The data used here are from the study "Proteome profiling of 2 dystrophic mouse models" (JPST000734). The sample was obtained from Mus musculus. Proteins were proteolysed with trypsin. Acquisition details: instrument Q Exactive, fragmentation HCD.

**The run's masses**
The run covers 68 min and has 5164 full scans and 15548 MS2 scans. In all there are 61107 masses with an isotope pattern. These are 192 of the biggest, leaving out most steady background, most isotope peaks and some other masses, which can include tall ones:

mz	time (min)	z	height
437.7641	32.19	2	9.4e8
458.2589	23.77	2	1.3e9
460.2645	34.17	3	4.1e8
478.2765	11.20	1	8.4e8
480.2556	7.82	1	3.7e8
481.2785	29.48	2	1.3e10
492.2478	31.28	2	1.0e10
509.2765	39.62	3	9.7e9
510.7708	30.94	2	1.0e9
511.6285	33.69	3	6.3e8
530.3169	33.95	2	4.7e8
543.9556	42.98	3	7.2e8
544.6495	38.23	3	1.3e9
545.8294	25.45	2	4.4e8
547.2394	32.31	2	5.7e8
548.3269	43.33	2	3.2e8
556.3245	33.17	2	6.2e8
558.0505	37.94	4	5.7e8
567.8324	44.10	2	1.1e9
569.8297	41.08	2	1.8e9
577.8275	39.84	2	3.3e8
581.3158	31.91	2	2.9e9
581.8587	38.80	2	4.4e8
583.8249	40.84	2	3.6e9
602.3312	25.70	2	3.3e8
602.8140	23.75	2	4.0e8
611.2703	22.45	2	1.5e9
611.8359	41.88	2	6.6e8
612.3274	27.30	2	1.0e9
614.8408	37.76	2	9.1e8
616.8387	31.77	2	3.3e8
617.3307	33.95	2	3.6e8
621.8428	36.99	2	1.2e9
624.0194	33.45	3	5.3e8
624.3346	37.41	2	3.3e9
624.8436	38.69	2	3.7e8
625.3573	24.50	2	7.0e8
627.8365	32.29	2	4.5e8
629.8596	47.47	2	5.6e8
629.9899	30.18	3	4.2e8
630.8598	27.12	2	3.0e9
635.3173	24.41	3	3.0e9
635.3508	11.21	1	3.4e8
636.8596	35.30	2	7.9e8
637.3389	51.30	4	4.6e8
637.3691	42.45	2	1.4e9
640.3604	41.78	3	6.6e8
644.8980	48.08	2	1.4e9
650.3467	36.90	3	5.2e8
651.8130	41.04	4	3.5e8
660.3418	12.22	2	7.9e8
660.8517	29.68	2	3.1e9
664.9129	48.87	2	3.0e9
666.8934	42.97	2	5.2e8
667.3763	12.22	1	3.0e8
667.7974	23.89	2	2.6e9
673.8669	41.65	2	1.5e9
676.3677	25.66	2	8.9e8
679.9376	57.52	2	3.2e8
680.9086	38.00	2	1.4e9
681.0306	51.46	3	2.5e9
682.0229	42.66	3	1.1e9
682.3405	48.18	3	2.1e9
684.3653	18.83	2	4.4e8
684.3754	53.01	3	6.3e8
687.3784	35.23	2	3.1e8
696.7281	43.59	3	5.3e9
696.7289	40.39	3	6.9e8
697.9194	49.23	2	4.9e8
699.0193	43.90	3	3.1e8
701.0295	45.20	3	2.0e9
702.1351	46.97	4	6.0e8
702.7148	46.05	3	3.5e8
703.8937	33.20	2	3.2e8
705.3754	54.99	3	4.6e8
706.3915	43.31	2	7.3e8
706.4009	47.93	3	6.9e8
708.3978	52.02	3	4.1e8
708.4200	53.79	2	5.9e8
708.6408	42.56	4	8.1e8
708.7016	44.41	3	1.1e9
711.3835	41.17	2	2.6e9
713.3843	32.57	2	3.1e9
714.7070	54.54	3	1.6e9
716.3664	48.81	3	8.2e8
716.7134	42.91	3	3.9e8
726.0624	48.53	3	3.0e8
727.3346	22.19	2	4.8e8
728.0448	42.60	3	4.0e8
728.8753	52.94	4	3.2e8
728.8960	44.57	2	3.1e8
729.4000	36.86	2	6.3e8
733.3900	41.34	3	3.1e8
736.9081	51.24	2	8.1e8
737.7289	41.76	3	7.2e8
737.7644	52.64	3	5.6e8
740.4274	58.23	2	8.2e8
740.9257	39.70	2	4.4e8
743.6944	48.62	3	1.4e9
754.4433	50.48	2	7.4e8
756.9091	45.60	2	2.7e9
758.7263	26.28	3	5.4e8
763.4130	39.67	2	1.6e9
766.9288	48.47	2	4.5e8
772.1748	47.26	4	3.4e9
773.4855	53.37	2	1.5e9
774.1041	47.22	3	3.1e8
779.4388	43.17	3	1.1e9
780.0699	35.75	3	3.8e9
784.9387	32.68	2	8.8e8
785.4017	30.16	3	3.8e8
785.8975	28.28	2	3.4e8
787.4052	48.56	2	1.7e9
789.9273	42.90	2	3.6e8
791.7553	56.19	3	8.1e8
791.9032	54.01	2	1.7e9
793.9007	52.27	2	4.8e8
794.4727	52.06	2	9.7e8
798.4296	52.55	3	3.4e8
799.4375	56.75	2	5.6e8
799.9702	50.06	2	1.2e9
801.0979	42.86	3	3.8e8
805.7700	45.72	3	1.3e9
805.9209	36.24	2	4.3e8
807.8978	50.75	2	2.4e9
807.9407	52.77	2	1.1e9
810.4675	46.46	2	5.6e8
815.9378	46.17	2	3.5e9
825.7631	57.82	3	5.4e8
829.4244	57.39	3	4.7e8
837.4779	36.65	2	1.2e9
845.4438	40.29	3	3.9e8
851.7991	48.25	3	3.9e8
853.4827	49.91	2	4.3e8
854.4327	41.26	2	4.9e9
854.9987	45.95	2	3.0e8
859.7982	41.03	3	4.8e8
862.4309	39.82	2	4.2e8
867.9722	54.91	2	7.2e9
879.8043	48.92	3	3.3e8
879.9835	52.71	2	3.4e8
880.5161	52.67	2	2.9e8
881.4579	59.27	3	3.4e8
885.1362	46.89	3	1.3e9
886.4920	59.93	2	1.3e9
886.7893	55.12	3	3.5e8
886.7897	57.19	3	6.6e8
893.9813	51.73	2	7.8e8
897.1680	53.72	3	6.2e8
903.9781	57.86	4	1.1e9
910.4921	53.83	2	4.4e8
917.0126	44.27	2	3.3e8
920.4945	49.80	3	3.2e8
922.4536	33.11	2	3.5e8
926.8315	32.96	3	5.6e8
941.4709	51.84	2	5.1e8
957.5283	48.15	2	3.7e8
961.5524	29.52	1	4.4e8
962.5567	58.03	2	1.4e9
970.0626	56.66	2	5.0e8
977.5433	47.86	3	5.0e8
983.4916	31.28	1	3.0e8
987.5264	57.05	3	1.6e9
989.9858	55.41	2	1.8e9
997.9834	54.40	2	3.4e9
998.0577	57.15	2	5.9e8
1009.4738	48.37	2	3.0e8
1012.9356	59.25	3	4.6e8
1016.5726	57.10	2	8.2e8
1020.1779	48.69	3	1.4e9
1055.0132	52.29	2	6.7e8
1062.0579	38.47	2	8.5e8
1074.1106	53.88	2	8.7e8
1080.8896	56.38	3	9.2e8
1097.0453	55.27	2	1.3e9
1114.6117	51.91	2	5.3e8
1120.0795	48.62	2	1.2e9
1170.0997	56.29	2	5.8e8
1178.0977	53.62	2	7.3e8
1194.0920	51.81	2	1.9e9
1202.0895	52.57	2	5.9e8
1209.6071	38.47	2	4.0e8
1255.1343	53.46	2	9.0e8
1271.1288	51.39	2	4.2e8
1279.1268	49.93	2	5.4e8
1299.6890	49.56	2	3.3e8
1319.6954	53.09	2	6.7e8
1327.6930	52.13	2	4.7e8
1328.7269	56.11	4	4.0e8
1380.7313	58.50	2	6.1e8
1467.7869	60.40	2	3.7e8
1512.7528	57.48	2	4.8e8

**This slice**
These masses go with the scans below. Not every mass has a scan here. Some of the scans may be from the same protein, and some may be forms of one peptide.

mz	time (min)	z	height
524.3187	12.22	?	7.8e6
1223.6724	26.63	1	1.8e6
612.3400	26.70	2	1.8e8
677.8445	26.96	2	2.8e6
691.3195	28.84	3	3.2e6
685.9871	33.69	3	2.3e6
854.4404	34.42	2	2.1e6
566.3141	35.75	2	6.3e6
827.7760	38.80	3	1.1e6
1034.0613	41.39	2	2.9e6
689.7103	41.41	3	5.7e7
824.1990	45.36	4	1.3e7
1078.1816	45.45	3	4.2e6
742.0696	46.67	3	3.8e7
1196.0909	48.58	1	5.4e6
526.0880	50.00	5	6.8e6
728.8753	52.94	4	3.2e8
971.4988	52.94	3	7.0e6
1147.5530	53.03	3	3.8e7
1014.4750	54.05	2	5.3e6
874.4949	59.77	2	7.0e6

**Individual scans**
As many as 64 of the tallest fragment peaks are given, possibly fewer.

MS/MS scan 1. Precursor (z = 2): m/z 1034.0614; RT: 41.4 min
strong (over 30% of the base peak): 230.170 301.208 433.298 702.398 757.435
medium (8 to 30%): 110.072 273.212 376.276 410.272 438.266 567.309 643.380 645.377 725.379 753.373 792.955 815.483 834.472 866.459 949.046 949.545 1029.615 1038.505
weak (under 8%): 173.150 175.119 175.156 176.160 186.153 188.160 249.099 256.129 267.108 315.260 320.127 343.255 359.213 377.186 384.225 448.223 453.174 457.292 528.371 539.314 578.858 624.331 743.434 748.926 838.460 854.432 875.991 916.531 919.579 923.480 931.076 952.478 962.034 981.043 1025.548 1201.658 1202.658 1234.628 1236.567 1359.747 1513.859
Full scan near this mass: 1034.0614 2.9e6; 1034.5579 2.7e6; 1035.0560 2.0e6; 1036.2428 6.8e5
What each peak is:
y1	376.276
y2	433.298
y4	645.377
y5	702.398
y6	815.483
y7	916.531
y8	1029.615
y10	1201.658
b1	301.208
b2	438.266
b3	567.309
b4	624.331
b5	753.373
b6	866.459
b7	923.480
b8	1038.505
b10-H2O	1234.628
a1	273.212
a2	410.272
a3	539.314
a5	725.379
a6	838.460
precursor-NH3 2+	1025.548
internal HE-H2O	249.099
internal HE	267.108
internal HEGE	453.174
Imm-H	110.072
whole tag	230.170
y10 13C	1202.658
Possible identities:
#1 (tmt)-AHEGEIGDLTLGPDGK(tmt) [confident]

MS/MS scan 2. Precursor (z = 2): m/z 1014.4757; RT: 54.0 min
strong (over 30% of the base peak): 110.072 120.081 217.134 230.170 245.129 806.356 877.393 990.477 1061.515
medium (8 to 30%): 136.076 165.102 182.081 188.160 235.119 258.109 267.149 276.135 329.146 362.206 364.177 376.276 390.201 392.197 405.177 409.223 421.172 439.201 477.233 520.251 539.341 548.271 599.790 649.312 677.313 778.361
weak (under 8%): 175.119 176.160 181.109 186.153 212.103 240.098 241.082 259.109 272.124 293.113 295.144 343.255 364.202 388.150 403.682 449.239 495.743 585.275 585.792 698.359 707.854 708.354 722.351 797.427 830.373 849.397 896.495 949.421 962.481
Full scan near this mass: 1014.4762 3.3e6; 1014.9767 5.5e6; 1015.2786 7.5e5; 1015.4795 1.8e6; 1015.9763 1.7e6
What each peak is:
y1	182.081
y6	830.373
b1	390.201
b2	477.233
b3	548.271
b4	677.313
b5	806.356
b6	877.393
b7	990.477
b8	1061.515
b9 2+	599.790
y2-H2O	293.113
y3-H2O	421.172
y7-H2O	949.421
a1	362.206
a2	449.239
a5	778.361
a6	849.397
a7	962.481
internal PF-CO	217.134
internal HP	235.119
internal QE-H2O	240.098
internal PF	245.129
internal QE	258.109
internal FF-CO	267.149
internal FQ	276.135
internal FF	295.144
internal PFF	392.197
internal FQE	405.177
Imm-H	110.072
Imm-F	120.081
Imm-Y	136.076
whole tag	230.170
Possible identities:
#1 (tmt)-C(cam)SAEEALAHPFFQEY [confident]

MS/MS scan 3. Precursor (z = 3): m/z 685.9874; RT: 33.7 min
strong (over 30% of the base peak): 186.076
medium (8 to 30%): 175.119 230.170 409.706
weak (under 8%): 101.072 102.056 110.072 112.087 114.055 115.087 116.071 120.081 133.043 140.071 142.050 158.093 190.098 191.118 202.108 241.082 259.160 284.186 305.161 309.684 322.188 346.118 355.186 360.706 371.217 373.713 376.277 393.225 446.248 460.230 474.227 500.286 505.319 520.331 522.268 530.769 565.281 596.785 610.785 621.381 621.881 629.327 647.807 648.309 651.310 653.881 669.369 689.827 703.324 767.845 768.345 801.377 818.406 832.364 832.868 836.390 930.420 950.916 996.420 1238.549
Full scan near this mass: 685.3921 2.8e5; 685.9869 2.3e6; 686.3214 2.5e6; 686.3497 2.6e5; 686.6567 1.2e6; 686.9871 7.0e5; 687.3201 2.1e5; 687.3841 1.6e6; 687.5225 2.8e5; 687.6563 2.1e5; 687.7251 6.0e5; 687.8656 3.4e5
What each peak is:
y1	175.119
y2	322.188
y3	393.225
y4	522.268
y5	651.310
y7	836.390
y8	996.420
y10	1238.549
b2 2+	259.160
b5	818.406
b5 2+	409.706
b6 2+	474.227
b7 2+	530.769
b8 2+	610.785
b10 2+	703.324
b11 2+	767.845
b12 2+	832.364
y1-NH3	158.093
y2-NH3	305.161
b2-NH3	500.286
b3-NH3	629.327
b5-NH3	801.377
b6-NH3	930.420
internal C(cam)GQ	346.118
Imm-Q	101.072
Imm-E	102.056
Imm-R-NH3	112.087
Imm-F	120.081
Imm-C(cam)	133.043
whole tag	230.170
b11 2+ 13C	768.345
b12 2+ 13C	832.868
Possible identities:
#1 (tmt)-MREGDELC(cam)GQEEAFR [confident]

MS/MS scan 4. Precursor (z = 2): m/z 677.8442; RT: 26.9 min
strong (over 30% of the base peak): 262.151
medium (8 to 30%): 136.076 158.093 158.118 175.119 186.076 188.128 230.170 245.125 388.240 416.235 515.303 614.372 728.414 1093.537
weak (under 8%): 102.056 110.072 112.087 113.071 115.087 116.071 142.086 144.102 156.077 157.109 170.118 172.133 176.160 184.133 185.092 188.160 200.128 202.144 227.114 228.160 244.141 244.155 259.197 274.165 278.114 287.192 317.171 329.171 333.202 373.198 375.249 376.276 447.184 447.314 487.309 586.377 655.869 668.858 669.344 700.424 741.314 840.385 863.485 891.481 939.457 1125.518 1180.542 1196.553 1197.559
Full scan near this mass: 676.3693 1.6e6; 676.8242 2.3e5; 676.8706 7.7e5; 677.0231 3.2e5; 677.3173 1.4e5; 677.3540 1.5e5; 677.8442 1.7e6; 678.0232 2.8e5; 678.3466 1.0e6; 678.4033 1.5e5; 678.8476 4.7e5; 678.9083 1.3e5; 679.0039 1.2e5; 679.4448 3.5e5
What each peak is:
y1	175.119
y2	262.151
y6	741.314
y7	840.385
y8	939.457
b1	287.192
b2	416.235
b3	515.303
b4	614.372
b5	728.414
b6	891.481
b8	1093.537
y1-H2O	157.109
y1-NH3	158.093
y2-H2O	244.141
y2-NH3	245.125
y4-NH3	447.184
a1	259.197
a2	388.240
a3	487.309
a4	586.377
a5	700.424
a6	863.485
internal NY	278.114
Imm-E	102.056
Imm-R-NH3	112.087
Imm-Y	136.076
whole tag	230.170
Possible identities:
#1 (tmt)-GEVVNYSDSR [confident]

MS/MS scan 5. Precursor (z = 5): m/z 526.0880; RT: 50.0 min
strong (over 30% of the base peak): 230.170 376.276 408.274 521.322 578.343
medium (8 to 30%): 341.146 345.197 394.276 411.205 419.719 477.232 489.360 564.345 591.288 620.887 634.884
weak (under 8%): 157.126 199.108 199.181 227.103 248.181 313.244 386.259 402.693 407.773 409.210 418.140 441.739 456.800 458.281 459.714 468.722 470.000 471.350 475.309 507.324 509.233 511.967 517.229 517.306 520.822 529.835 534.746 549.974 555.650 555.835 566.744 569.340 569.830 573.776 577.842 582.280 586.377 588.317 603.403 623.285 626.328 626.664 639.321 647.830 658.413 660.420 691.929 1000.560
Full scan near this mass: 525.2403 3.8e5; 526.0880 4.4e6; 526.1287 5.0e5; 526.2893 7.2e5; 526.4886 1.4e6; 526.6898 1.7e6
What each peak is:
y1	376.276
y2	489.360
y3	603.403
y6 2+	509.233
y7 2+	566.744
y8 2+	623.285
b1	345.197
b2	458.281
b3 2+	408.274
b4 2+	456.800
b5 2+	521.322
b6 2+	578.343
b7 2+	634.884
y2-H2O	471.350
y3-NH3	586.377
y6-CH4SO 2+	477.232
y7-CH4SO 2+	534.746
y8-CH4SO 2+	591.288
b6-H2O 2+	569.340
b6-NH3 2+	569.830
internal PE-CO	199.108
internal PE	227.103
internal PEN	341.146
whole tag	230.170
Possible identities:
#1 (tmt)-DLK(tmt)PENILLDDNM(ox)NIK(tmt), carrying a calcium ion in place of two protons (+37.947 Da) at an undetermined site [fairly confident]

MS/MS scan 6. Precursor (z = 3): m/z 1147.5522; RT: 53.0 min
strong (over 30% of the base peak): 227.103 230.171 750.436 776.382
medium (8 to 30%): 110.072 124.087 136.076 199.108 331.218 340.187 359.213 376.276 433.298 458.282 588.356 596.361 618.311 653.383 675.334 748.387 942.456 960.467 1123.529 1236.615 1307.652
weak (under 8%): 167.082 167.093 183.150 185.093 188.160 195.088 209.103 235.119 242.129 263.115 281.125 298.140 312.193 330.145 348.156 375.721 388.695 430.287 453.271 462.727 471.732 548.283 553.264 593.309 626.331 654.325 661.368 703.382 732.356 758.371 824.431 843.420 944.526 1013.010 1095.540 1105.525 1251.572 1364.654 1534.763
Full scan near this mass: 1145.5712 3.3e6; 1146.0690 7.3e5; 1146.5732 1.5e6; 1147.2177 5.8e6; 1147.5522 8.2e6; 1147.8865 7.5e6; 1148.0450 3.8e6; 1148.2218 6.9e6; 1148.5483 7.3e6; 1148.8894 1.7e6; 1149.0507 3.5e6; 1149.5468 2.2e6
What each peak is:
y1	376.276
y2	433.298
y3	596.361
y4	653.383
y5	750.436
y5 2+	375.721
b1	359.213
b2	458.282
b3	618.311
b4	675.334
b5	776.382
b7	960.467
b8	1123.529
b9	1236.615
b10	1307.652
b5-H2O	758.371
b7-H2O	942.456
b8-H2O	1105.525
a1	331.218
a2	430.287
a5	748.387
a8	1095.540
internal PS-H2O	167.082
internal GH-CO	167.093
internal PS	185.093
internal GH	195.088
internal TP	199.108
internal PE	227.103
internal HP	235.119
internal APE	298.140
internal PSY-H2O	330.145
internal PEI	340.187
internal PSY	348.156
internal PEII	453.271
Imm-H	110.072
Imm-Y	136.076
whole tag	230.171
Possible identities:
#1 (tmt)-EVC(cam)GTPSYLAPEIIQC(cam)SMDDGHPGYGK(tmt) as its M+1 isotope [confident]

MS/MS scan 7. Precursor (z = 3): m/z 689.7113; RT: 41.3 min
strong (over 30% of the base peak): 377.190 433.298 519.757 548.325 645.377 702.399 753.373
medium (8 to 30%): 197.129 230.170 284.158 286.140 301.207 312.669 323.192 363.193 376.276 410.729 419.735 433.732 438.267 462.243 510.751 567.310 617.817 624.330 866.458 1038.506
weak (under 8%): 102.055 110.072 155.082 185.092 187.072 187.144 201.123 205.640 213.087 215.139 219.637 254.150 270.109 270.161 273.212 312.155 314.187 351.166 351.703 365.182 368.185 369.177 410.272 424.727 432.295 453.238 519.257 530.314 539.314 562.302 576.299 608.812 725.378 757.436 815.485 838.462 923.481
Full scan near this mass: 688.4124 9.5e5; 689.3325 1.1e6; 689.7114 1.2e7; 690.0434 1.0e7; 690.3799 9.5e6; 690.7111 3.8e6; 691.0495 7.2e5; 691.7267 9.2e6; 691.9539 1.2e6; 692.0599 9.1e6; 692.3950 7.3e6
Same neutral mass as scan 1, at another charge and at about the same time. Shared peaks include scan 1's b6, b7, b8, y1, y2, y4, y5 and y6.
What each peak is:
y1	376.276
y2	433.298
y3	548.325
y4	645.377
y4 2+	323.192
y5	702.399
y5 2+	351.703
y6	815.485
b1	301.207
b2	438.267
b2 2+	219.637
b3	567.310
b3 2+	284.158
b4	624.330
b4 2+	312.669
b5	753.373
b5 2+	377.190
b6	866.458
b6 2+	433.732
b7	923.481
b7 2+	462.243
b8	1038.506
b8 2+	519.757
b9 2+	576.299
y3-H2O	530.314
y4-H2O 2+	314.187
b5-H2O 2+	368.185
b6-H2O 2+	424.727
b7-H2O 2+	453.238
b8-H2O 2+	510.751
b10-H2O 2+	617.817
a1	273.212
a2	410.272
a3	539.314
a5	725.378
a6	838.462
internal GP	155.082
internal PD-CO	185.092
internal EG	187.072
internal LT-CO	187.144
internal LT-H2O	197.129
internal PD	213.087
internal LT	215.139
internal GPD	270.109
internal IGD	286.140
Imm-E	102.055
Imm-H	110.072
whole tag	230.170
Possible identities:
#1 (tmt)-AHEGEIGDLTLGPDGK(tmt) [confident]

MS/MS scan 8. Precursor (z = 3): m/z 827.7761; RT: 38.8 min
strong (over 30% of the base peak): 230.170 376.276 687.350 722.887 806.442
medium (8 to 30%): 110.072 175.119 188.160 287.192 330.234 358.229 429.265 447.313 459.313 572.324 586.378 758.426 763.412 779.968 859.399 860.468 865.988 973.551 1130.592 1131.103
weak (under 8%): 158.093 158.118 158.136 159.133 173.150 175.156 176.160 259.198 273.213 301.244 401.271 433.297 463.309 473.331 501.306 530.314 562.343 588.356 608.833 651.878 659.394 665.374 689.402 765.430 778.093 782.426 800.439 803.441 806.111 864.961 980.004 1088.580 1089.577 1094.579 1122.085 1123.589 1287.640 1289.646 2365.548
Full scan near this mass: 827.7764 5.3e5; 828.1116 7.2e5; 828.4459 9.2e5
What each peak is:
y1	376.276
b1	287.192
b2	358.229
b3	429.265
b4	572.324
b5	687.350
b7	859.399
b8 2+	608.833
b9 2+	665.374
b10 2+	722.887
b13 2+	864.961
b15 2+	980.004
y2-CH4SO	459.313
y3-CH4SO	588.356
y4-CH4SO	689.402
y5-CH4SO	803.441
y7-CH4SO	973.551
y8-CH4SO	1088.580
y11-H2O 2+	860.468
a1	259.198
a2	330.234
a3	401.271
precursor-CH4SO 3+	806.442
internal GDK(tmt)	530.314
internal DK(tmt)L	586.378
whole tag	230.170
y8-CH4SO 13C	1089.577
Possible identities:
#1 (tmt)-GAAE(me)DGDK(tmt)LDIGNTEM(ox)K(tmt) [fairly confident]

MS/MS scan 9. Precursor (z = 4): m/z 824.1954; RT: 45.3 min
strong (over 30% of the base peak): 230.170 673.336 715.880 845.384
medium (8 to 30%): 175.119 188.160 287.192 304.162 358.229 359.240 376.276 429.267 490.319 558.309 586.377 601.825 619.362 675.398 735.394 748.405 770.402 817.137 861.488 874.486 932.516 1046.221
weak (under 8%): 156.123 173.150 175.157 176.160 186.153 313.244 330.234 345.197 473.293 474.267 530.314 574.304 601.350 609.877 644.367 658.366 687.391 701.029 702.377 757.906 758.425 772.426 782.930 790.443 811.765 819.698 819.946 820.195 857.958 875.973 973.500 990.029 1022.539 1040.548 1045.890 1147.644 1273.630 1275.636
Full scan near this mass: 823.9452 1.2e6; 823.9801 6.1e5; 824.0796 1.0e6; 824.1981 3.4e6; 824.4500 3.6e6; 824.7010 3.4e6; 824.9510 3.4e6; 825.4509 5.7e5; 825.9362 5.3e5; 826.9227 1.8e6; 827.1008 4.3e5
Compared with scan 8, the neutral mass is about 812.45 Da heavier. The peaks in common include that scan's b1, b2, b3 and y1.
What each peak is:
y1	376.276
y2	490.319
y3	619.362
y4	748.405
y5	861.488
y6 2+	609.877
y7 2+	675.398
y9 2+	790.443
y11 2+	875.973
y12 2+	932.516
y13 2+	990.029
y15 3+	817.137
y17 3+	874.486
b1	287.192
b2	358.229
b3	429.267
b4	558.309
b5	673.336
b7	845.384
b8 2+	601.825
b9 2+	658.366
b10 2+	715.880
b11 2+	772.426
b13 2+	857.958
b17 3+	811.765
b21 3+	973.500
y2-NH3	473.293
y3-H2O	601.350
a2	330.234
a4	530.314
precursor-H2O 4+	819.698
precursor-NH3 4+	819.946
internal DK(tmt)L	586.377
whole tag	230.170
precursor-NH3 4+ 13C	820.195
Possible identities:
#1 (tmt)-GAAEDGDK(tmt)LDIGNTEMK(tmt)LEENK(tmt) [confident]

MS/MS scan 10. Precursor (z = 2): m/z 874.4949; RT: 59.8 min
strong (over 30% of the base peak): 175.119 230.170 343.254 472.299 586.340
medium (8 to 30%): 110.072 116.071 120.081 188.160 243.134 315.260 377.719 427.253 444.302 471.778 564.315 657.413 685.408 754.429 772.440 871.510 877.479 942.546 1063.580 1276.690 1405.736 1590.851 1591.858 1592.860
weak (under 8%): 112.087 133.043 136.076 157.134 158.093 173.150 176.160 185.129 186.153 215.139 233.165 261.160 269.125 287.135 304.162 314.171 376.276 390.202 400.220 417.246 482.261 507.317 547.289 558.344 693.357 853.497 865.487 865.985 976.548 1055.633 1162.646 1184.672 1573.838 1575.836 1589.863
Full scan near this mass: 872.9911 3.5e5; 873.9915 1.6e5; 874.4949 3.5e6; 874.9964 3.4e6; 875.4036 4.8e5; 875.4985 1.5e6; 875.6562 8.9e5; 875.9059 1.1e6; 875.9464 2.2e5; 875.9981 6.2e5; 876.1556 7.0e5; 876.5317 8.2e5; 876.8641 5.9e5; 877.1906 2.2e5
What each peak is:
y1	175.119
y2	304.162
y3	417.246
y4	564.315
y5	693.357
y7	877.479
y8	976.548
y9	1063.580
y10	1162.646
y11	1276.690
y12	1405.736
b1	343.254
b2	472.299
b3	586.340
b4	685.408
b5	772.440
b6	871.510
b7	942.546
b8	1055.633
b9	1184.672
y1-NH3	158.093
y2-NH3	287.135
y3-NH3	400.220
y4-NH3	547.289
b5-H2O	754.429
b6-H2O	853.497
a1	315.260
a2	444.302
a3	558.344
a4	657.413
precursor-H2O 2+	865.487
precursor-NH3 2+	865.985
internal AL-CO	157.134
internal AL	185.129
internal LE-CO	215.139
internal FL-CO	233.165
internal LE	243.134
internal FL	261.160
internal ALE	314.171
internal LEF	390.202
Imm-R-NH3	112.087
Imm-F	120.081
whole tag	230.170
Possible identities:
#1 (tmt)-LENVSVALEFLER [confident]

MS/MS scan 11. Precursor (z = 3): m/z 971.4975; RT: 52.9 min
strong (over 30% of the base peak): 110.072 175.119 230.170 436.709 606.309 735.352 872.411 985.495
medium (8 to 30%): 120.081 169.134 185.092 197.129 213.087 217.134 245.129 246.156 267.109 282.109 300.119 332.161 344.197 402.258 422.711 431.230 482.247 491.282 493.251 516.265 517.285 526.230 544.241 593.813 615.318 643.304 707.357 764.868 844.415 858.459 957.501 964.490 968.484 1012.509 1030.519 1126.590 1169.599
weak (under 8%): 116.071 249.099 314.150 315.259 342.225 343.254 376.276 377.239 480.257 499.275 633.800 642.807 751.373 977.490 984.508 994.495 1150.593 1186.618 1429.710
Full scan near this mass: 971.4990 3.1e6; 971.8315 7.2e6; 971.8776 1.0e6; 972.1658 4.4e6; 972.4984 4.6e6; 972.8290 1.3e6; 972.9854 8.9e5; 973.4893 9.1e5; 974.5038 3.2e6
What each peak is:
y1	175.119
y3	402.258
y4	517.285
y11	1186.618
y11 2+	593.813
y16 2+	858.459
y18 2+	964.490
b1	377.239
b2	491.282
b3	606.309
b4	735.352
b5	872.411
b5 2+	436.709
b6	985.495
b6 2+	493.251
b9 2+	642.807
b11 2+	764.868
y4-H2O	499.275
y11-NH3	1169.599
b9-H2O 2+	633.800
a4	707.357
a5	844.415
a6	957.501
internal VP-CO	169.134
internal SP	185.092
internal VP	197.129
internal PD	213.087
internal PF-CO	217.134
internal PF	245.129
internal EH-H2O	249.099
internal EH	267.109
internal PDS-H2O	282.109
internal PDS	300.119
internal SPF-H2O	314.150
internal SPF	332.161
internal PFV	344.197
internal SPFV	431.230
internal PDSPF	544.241
Imm-H	110.072
Imm-F	120.081
whole tag	230.170
b9 2+ 13C	643.304
Possible identities:
#1 (tmt)-FNDEHIPDSPFVVPVASLSDDARR [confident]

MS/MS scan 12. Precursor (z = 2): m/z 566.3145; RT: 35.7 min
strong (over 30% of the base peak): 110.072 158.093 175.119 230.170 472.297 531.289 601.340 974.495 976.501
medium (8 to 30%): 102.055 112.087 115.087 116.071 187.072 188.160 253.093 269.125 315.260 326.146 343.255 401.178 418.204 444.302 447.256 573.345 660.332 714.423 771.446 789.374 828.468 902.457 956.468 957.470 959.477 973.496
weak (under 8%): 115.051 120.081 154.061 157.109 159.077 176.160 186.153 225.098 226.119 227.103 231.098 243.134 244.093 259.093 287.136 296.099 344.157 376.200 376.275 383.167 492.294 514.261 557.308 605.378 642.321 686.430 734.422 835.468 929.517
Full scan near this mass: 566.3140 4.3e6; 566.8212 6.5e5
What each peak is:
y1	175.119
y4	418.204
y5	531.289
y6	660.332
y7	789.374
b1	343.255
b2	472.297
b3	601.340
b4	714.423
b5	771.446
b6	828.468
y1-H2O	157.109
y1-NH3	158.093
y2-NH3	287.136
y3-NH3	344.157
y4-NH3	401.178
y5-NH3	514.261
y6-H2O	642.321
a1	315.260
a2	444.302
a3	573.345
a4	686.430
precursor-H2O 2+	557.308
internal GG	115.051
internal GE-CO	159.077
internal GE	187.072
internal EE-CO	231.098
internal EL	243.134
internal GGE	244.093
internal EE	259.093
Imm-E	102.055
Imm-R-NH3	112.087
whole tag	230.170
Possible identities:
#1 (tmt)-LEELGGER [confident]

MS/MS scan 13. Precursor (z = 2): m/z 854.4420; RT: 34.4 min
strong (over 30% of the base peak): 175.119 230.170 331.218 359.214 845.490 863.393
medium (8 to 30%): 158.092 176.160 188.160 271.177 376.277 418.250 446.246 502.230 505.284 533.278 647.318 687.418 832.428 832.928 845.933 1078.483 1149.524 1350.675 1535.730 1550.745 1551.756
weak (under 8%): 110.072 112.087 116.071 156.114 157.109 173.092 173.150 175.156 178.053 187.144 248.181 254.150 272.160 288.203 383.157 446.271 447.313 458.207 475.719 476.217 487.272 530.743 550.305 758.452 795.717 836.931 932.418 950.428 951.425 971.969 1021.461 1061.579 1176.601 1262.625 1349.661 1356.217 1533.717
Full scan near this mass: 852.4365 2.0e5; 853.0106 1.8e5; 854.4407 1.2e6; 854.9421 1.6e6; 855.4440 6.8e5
What each peak is:
y1	175.119
y2	288.203
y4	446.271
y7	687.418
y8	758.452
y9	845.490
y14	1349.661
b1	359.214
b2	446.246
b3	533.278
b4	647.318
b6	863.393
b7	950.428
b8	1021.461
b9	1078.483
b10	1149.524
b11	1262.625
y1-H2O	157.109
y1-NH3	158.092
y2-NH3	271.177
b7-H2O	932.418
a1	331.218
a2	418.250
a3	505.284
precursor-NH3 2+	845.933
internal LGT-H2O	254.150
internal LGT	272.160
Imm-R-NH3	112.087
whole tag	230.170
b7 13C	951.425
Possible identities:
#1 (tmt)-ESSNTDSAGALGTLR [confident]

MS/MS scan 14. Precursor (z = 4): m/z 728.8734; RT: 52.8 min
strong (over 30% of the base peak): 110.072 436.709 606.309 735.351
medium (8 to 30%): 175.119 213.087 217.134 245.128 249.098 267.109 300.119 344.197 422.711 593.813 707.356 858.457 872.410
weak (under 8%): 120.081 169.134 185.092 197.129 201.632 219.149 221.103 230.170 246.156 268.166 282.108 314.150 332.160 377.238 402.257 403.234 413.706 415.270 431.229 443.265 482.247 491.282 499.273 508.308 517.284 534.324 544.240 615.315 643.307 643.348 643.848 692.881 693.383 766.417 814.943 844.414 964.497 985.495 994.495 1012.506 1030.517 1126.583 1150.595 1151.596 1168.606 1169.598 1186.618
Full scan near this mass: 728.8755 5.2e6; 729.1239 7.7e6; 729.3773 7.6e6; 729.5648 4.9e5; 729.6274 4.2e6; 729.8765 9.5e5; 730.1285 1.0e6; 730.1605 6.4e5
The same neutral mass as scan 11, in a different charge state and at about the same time. Recurring here: scan 11's b6, y1, y3, y4, y11, y11 2+, y16 2+ and y18 2+.
What each peak is:
y1	175.119
y3	402.257
y3 2+	201.632
y4	517.284
y11	1186.618
y11 2+	593.813
y12 2+	643.348
y13 2+	692.881
y14 2+	766.417
y15 2+	814.943
y16 2+	858.457
y18 2+	964.497
b1	377.238
b2	491.282
b3	606.309
b4	735.351
b5	872.410
b5 2+	436.709
b6	985.495
y4-H2O	499.273
y11-H2O	1168.606
y11-NH3	1169.598
a4	707.356
a5	844.414
internal VP-CO	169.134
internal SP	185.092
internal VP	197.129
internal PD	213.087
internal PF-CO	217.134
internal PF	245.128
internal EH-H2O	249.098
internal EH	267.109
internal PVA	268.166
internal PDS-H2O	282.108
internal PDS	300.119
internal SPF-H2O	314.150
internal SPF	332.160
internal PFV	344.197
internal SPFV	431.229
internal PFVV	443.265
internal PDSPF	544.240
internal PDSPFV	643.307
Imm-H	110.072
Imm-F	120.081
whole tag	230.170
y12 2+ 13C	643.848
y13 2+ 13C	693.383
Possible identities:
#1 (tmt)-FNDEHIPDSPFVVPVASLSDDARR [confident]

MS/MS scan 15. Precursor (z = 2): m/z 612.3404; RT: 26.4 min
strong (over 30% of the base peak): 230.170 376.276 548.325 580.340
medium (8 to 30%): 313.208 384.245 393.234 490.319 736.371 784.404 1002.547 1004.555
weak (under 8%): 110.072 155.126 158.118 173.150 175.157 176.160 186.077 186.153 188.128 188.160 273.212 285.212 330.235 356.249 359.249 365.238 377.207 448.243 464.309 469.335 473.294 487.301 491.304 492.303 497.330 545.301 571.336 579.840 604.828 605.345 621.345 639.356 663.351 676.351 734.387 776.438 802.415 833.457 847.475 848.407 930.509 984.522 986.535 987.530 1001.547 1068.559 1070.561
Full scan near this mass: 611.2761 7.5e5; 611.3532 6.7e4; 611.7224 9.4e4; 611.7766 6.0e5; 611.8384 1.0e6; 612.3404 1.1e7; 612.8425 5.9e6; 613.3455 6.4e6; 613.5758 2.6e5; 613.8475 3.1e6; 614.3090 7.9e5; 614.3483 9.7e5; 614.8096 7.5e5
What each peak is:
y1	376.276
y2	491.304
y3	548.325
y4	663.351
y5	776.438
y6	847.475
b1	377.207
b2	448.243
b4	676.351
b6	848.407
y1-NH3	359.249
y2-H2O	473.294
b2-CH4SO	384.245
b3-CH4SO	497.330
b6-CH4SO	784.404
precursor-CH4SO 2+	580.340
whole tag	230.170
Possible identities:
#1 (tmt)-M(ox)ALDGDK(tmt) [confident]

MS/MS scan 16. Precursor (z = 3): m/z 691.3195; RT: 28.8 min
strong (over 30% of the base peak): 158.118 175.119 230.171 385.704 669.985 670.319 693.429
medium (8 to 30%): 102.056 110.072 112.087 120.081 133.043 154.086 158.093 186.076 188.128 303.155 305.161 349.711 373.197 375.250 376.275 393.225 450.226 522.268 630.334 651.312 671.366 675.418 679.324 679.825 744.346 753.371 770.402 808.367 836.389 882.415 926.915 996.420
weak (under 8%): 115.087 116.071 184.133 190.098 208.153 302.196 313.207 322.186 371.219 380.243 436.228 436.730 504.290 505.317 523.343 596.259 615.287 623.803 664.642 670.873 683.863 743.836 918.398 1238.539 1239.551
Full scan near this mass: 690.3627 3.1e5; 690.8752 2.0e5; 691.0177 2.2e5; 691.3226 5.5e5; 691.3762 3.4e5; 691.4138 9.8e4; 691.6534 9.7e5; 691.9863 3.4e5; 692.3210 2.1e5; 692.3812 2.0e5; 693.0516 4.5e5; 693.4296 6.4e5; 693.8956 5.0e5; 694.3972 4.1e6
Against scan 3, the neutral mass is about 16.00 Da heavier. The peaks in common include scan 3's y1, y2, y3, y4, y5, y7, y8 and y10.
What each peak is:
y1	175.119
y2	322.186
y3	393.225
y4	522.268
y5	651.312
y7	836.389
y8	996.420
y10	1238.539
y1-NH3	158.093
y2-NH3	305.161
b5-CH4SO	770.402
a2	505.317
precursor-CH4SO 3+	669.985
Imm-E	102.056
Imm-R-NH3	112.087
Imm-F	120.081
Imm-C(cam)	133.043
whole tag	230.171
precursor-CH4SO 3+ 13C	670.319
y10 13C	1239.551
Possible identities:
#1 (tmt)-M(ox)REGDELC(cam)GQEEAFR [confident]

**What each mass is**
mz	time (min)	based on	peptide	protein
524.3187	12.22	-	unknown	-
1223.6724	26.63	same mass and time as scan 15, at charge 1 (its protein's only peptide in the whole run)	(tmt)-M(ox)ALDGDK(tmt)	Prr33 (rests on one peptide)
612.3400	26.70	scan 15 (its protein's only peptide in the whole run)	(tmt)-M(ox)ALDGDK(tmt)	Prr33 (rests on one peptide)
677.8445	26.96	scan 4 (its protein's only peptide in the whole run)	(tmt)-GEVVNYSDSR	Gtpbp2 (rests on one peptide)
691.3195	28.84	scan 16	(tmt)-M(ox)REGDELC(cam)GQEEAFR	Nos1
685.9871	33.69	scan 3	(tmt)-MREGDELC(cam)GQEEAFR	Nos1
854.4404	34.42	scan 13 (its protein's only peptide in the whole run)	(tmt)-ESSNTDSAGALGTLR	Nos3 (rests on one peptide)
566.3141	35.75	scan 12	(tmt)-LEELGGER	Nos1 (or a close relative)
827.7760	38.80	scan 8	(tmt)-GAAE(me)DGDK(tmt)LDIGNTEM(ox)K(tmt)	Bcap31
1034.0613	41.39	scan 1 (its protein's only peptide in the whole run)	(tmt)-AHEGEIGDLTLGPDGK(tmt)	Preb (rests on one peptide)
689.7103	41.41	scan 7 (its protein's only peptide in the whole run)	(tmt)-AHEGEIGDLTLGPDGK(tmt)	Preb (rests on one peptide)
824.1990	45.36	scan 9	(tmt)-GAAEDGDK(tmt)LDIGNTEMK(tmt)LEENK(tmt)	Bcap31
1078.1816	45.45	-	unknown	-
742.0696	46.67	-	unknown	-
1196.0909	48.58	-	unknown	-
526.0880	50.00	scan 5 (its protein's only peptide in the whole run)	(tmt)-DLK(tmt)PENILLDDNM(ox)NIK(tmt) plus a calcium ion in place of two protons (+37.947 Da), site not determined	Phkg1 (rests on one peptide)
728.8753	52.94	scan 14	(tmt)-FNDEHIPDSPFVVPVASLSDDARR	Flnc
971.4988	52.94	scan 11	(tmt)-FNDEHIPDSPFVVPVASLSDDARR	Flnc
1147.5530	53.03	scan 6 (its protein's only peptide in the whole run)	(tmt)-EVC(cam)GTPSYLAPEIIQC(cam)SMDDGHPGYGK(tmt) as its M+1 isotope	Phkg1 (rests on one peptide)
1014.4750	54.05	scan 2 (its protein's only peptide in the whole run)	(tmt)-C(cam)SAEEALAHPFFQEY	Phkg1 (rests on one peptide)
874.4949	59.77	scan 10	(tmt)-LENVSVALEFLER	Flnc

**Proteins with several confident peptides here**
- Scans 2, 5 and 6: 3 peptides of Phosphorylase b kinase gamma catalytic chain, skeletal muscle/heart isoform (Phkg1, P07934). These scans cover residues 150-165, 183-209 and 277-291 of its 388 residues.
- Scans 3, 12 and 16: 2 peptides of Nitric oxide synthase 1 (Nos1, Q9Z0J4). These scans cover residues 903-910 and 914-928 of its 1429 residues. 1 of the peptides could also come from a close relative.
- Scans 8 and 9: 2 peptides of B-cell receptor-associated protein 31 (Bcap31, Q61335). These scans cover residues 160-181 of its 245 residues.
- Scans 10, 11 and 14: 2 peptides of Filamin-C (Flnc, Q8VHX6). These scans cover residues 98-110 and 2388-2411 of its 2726 residues.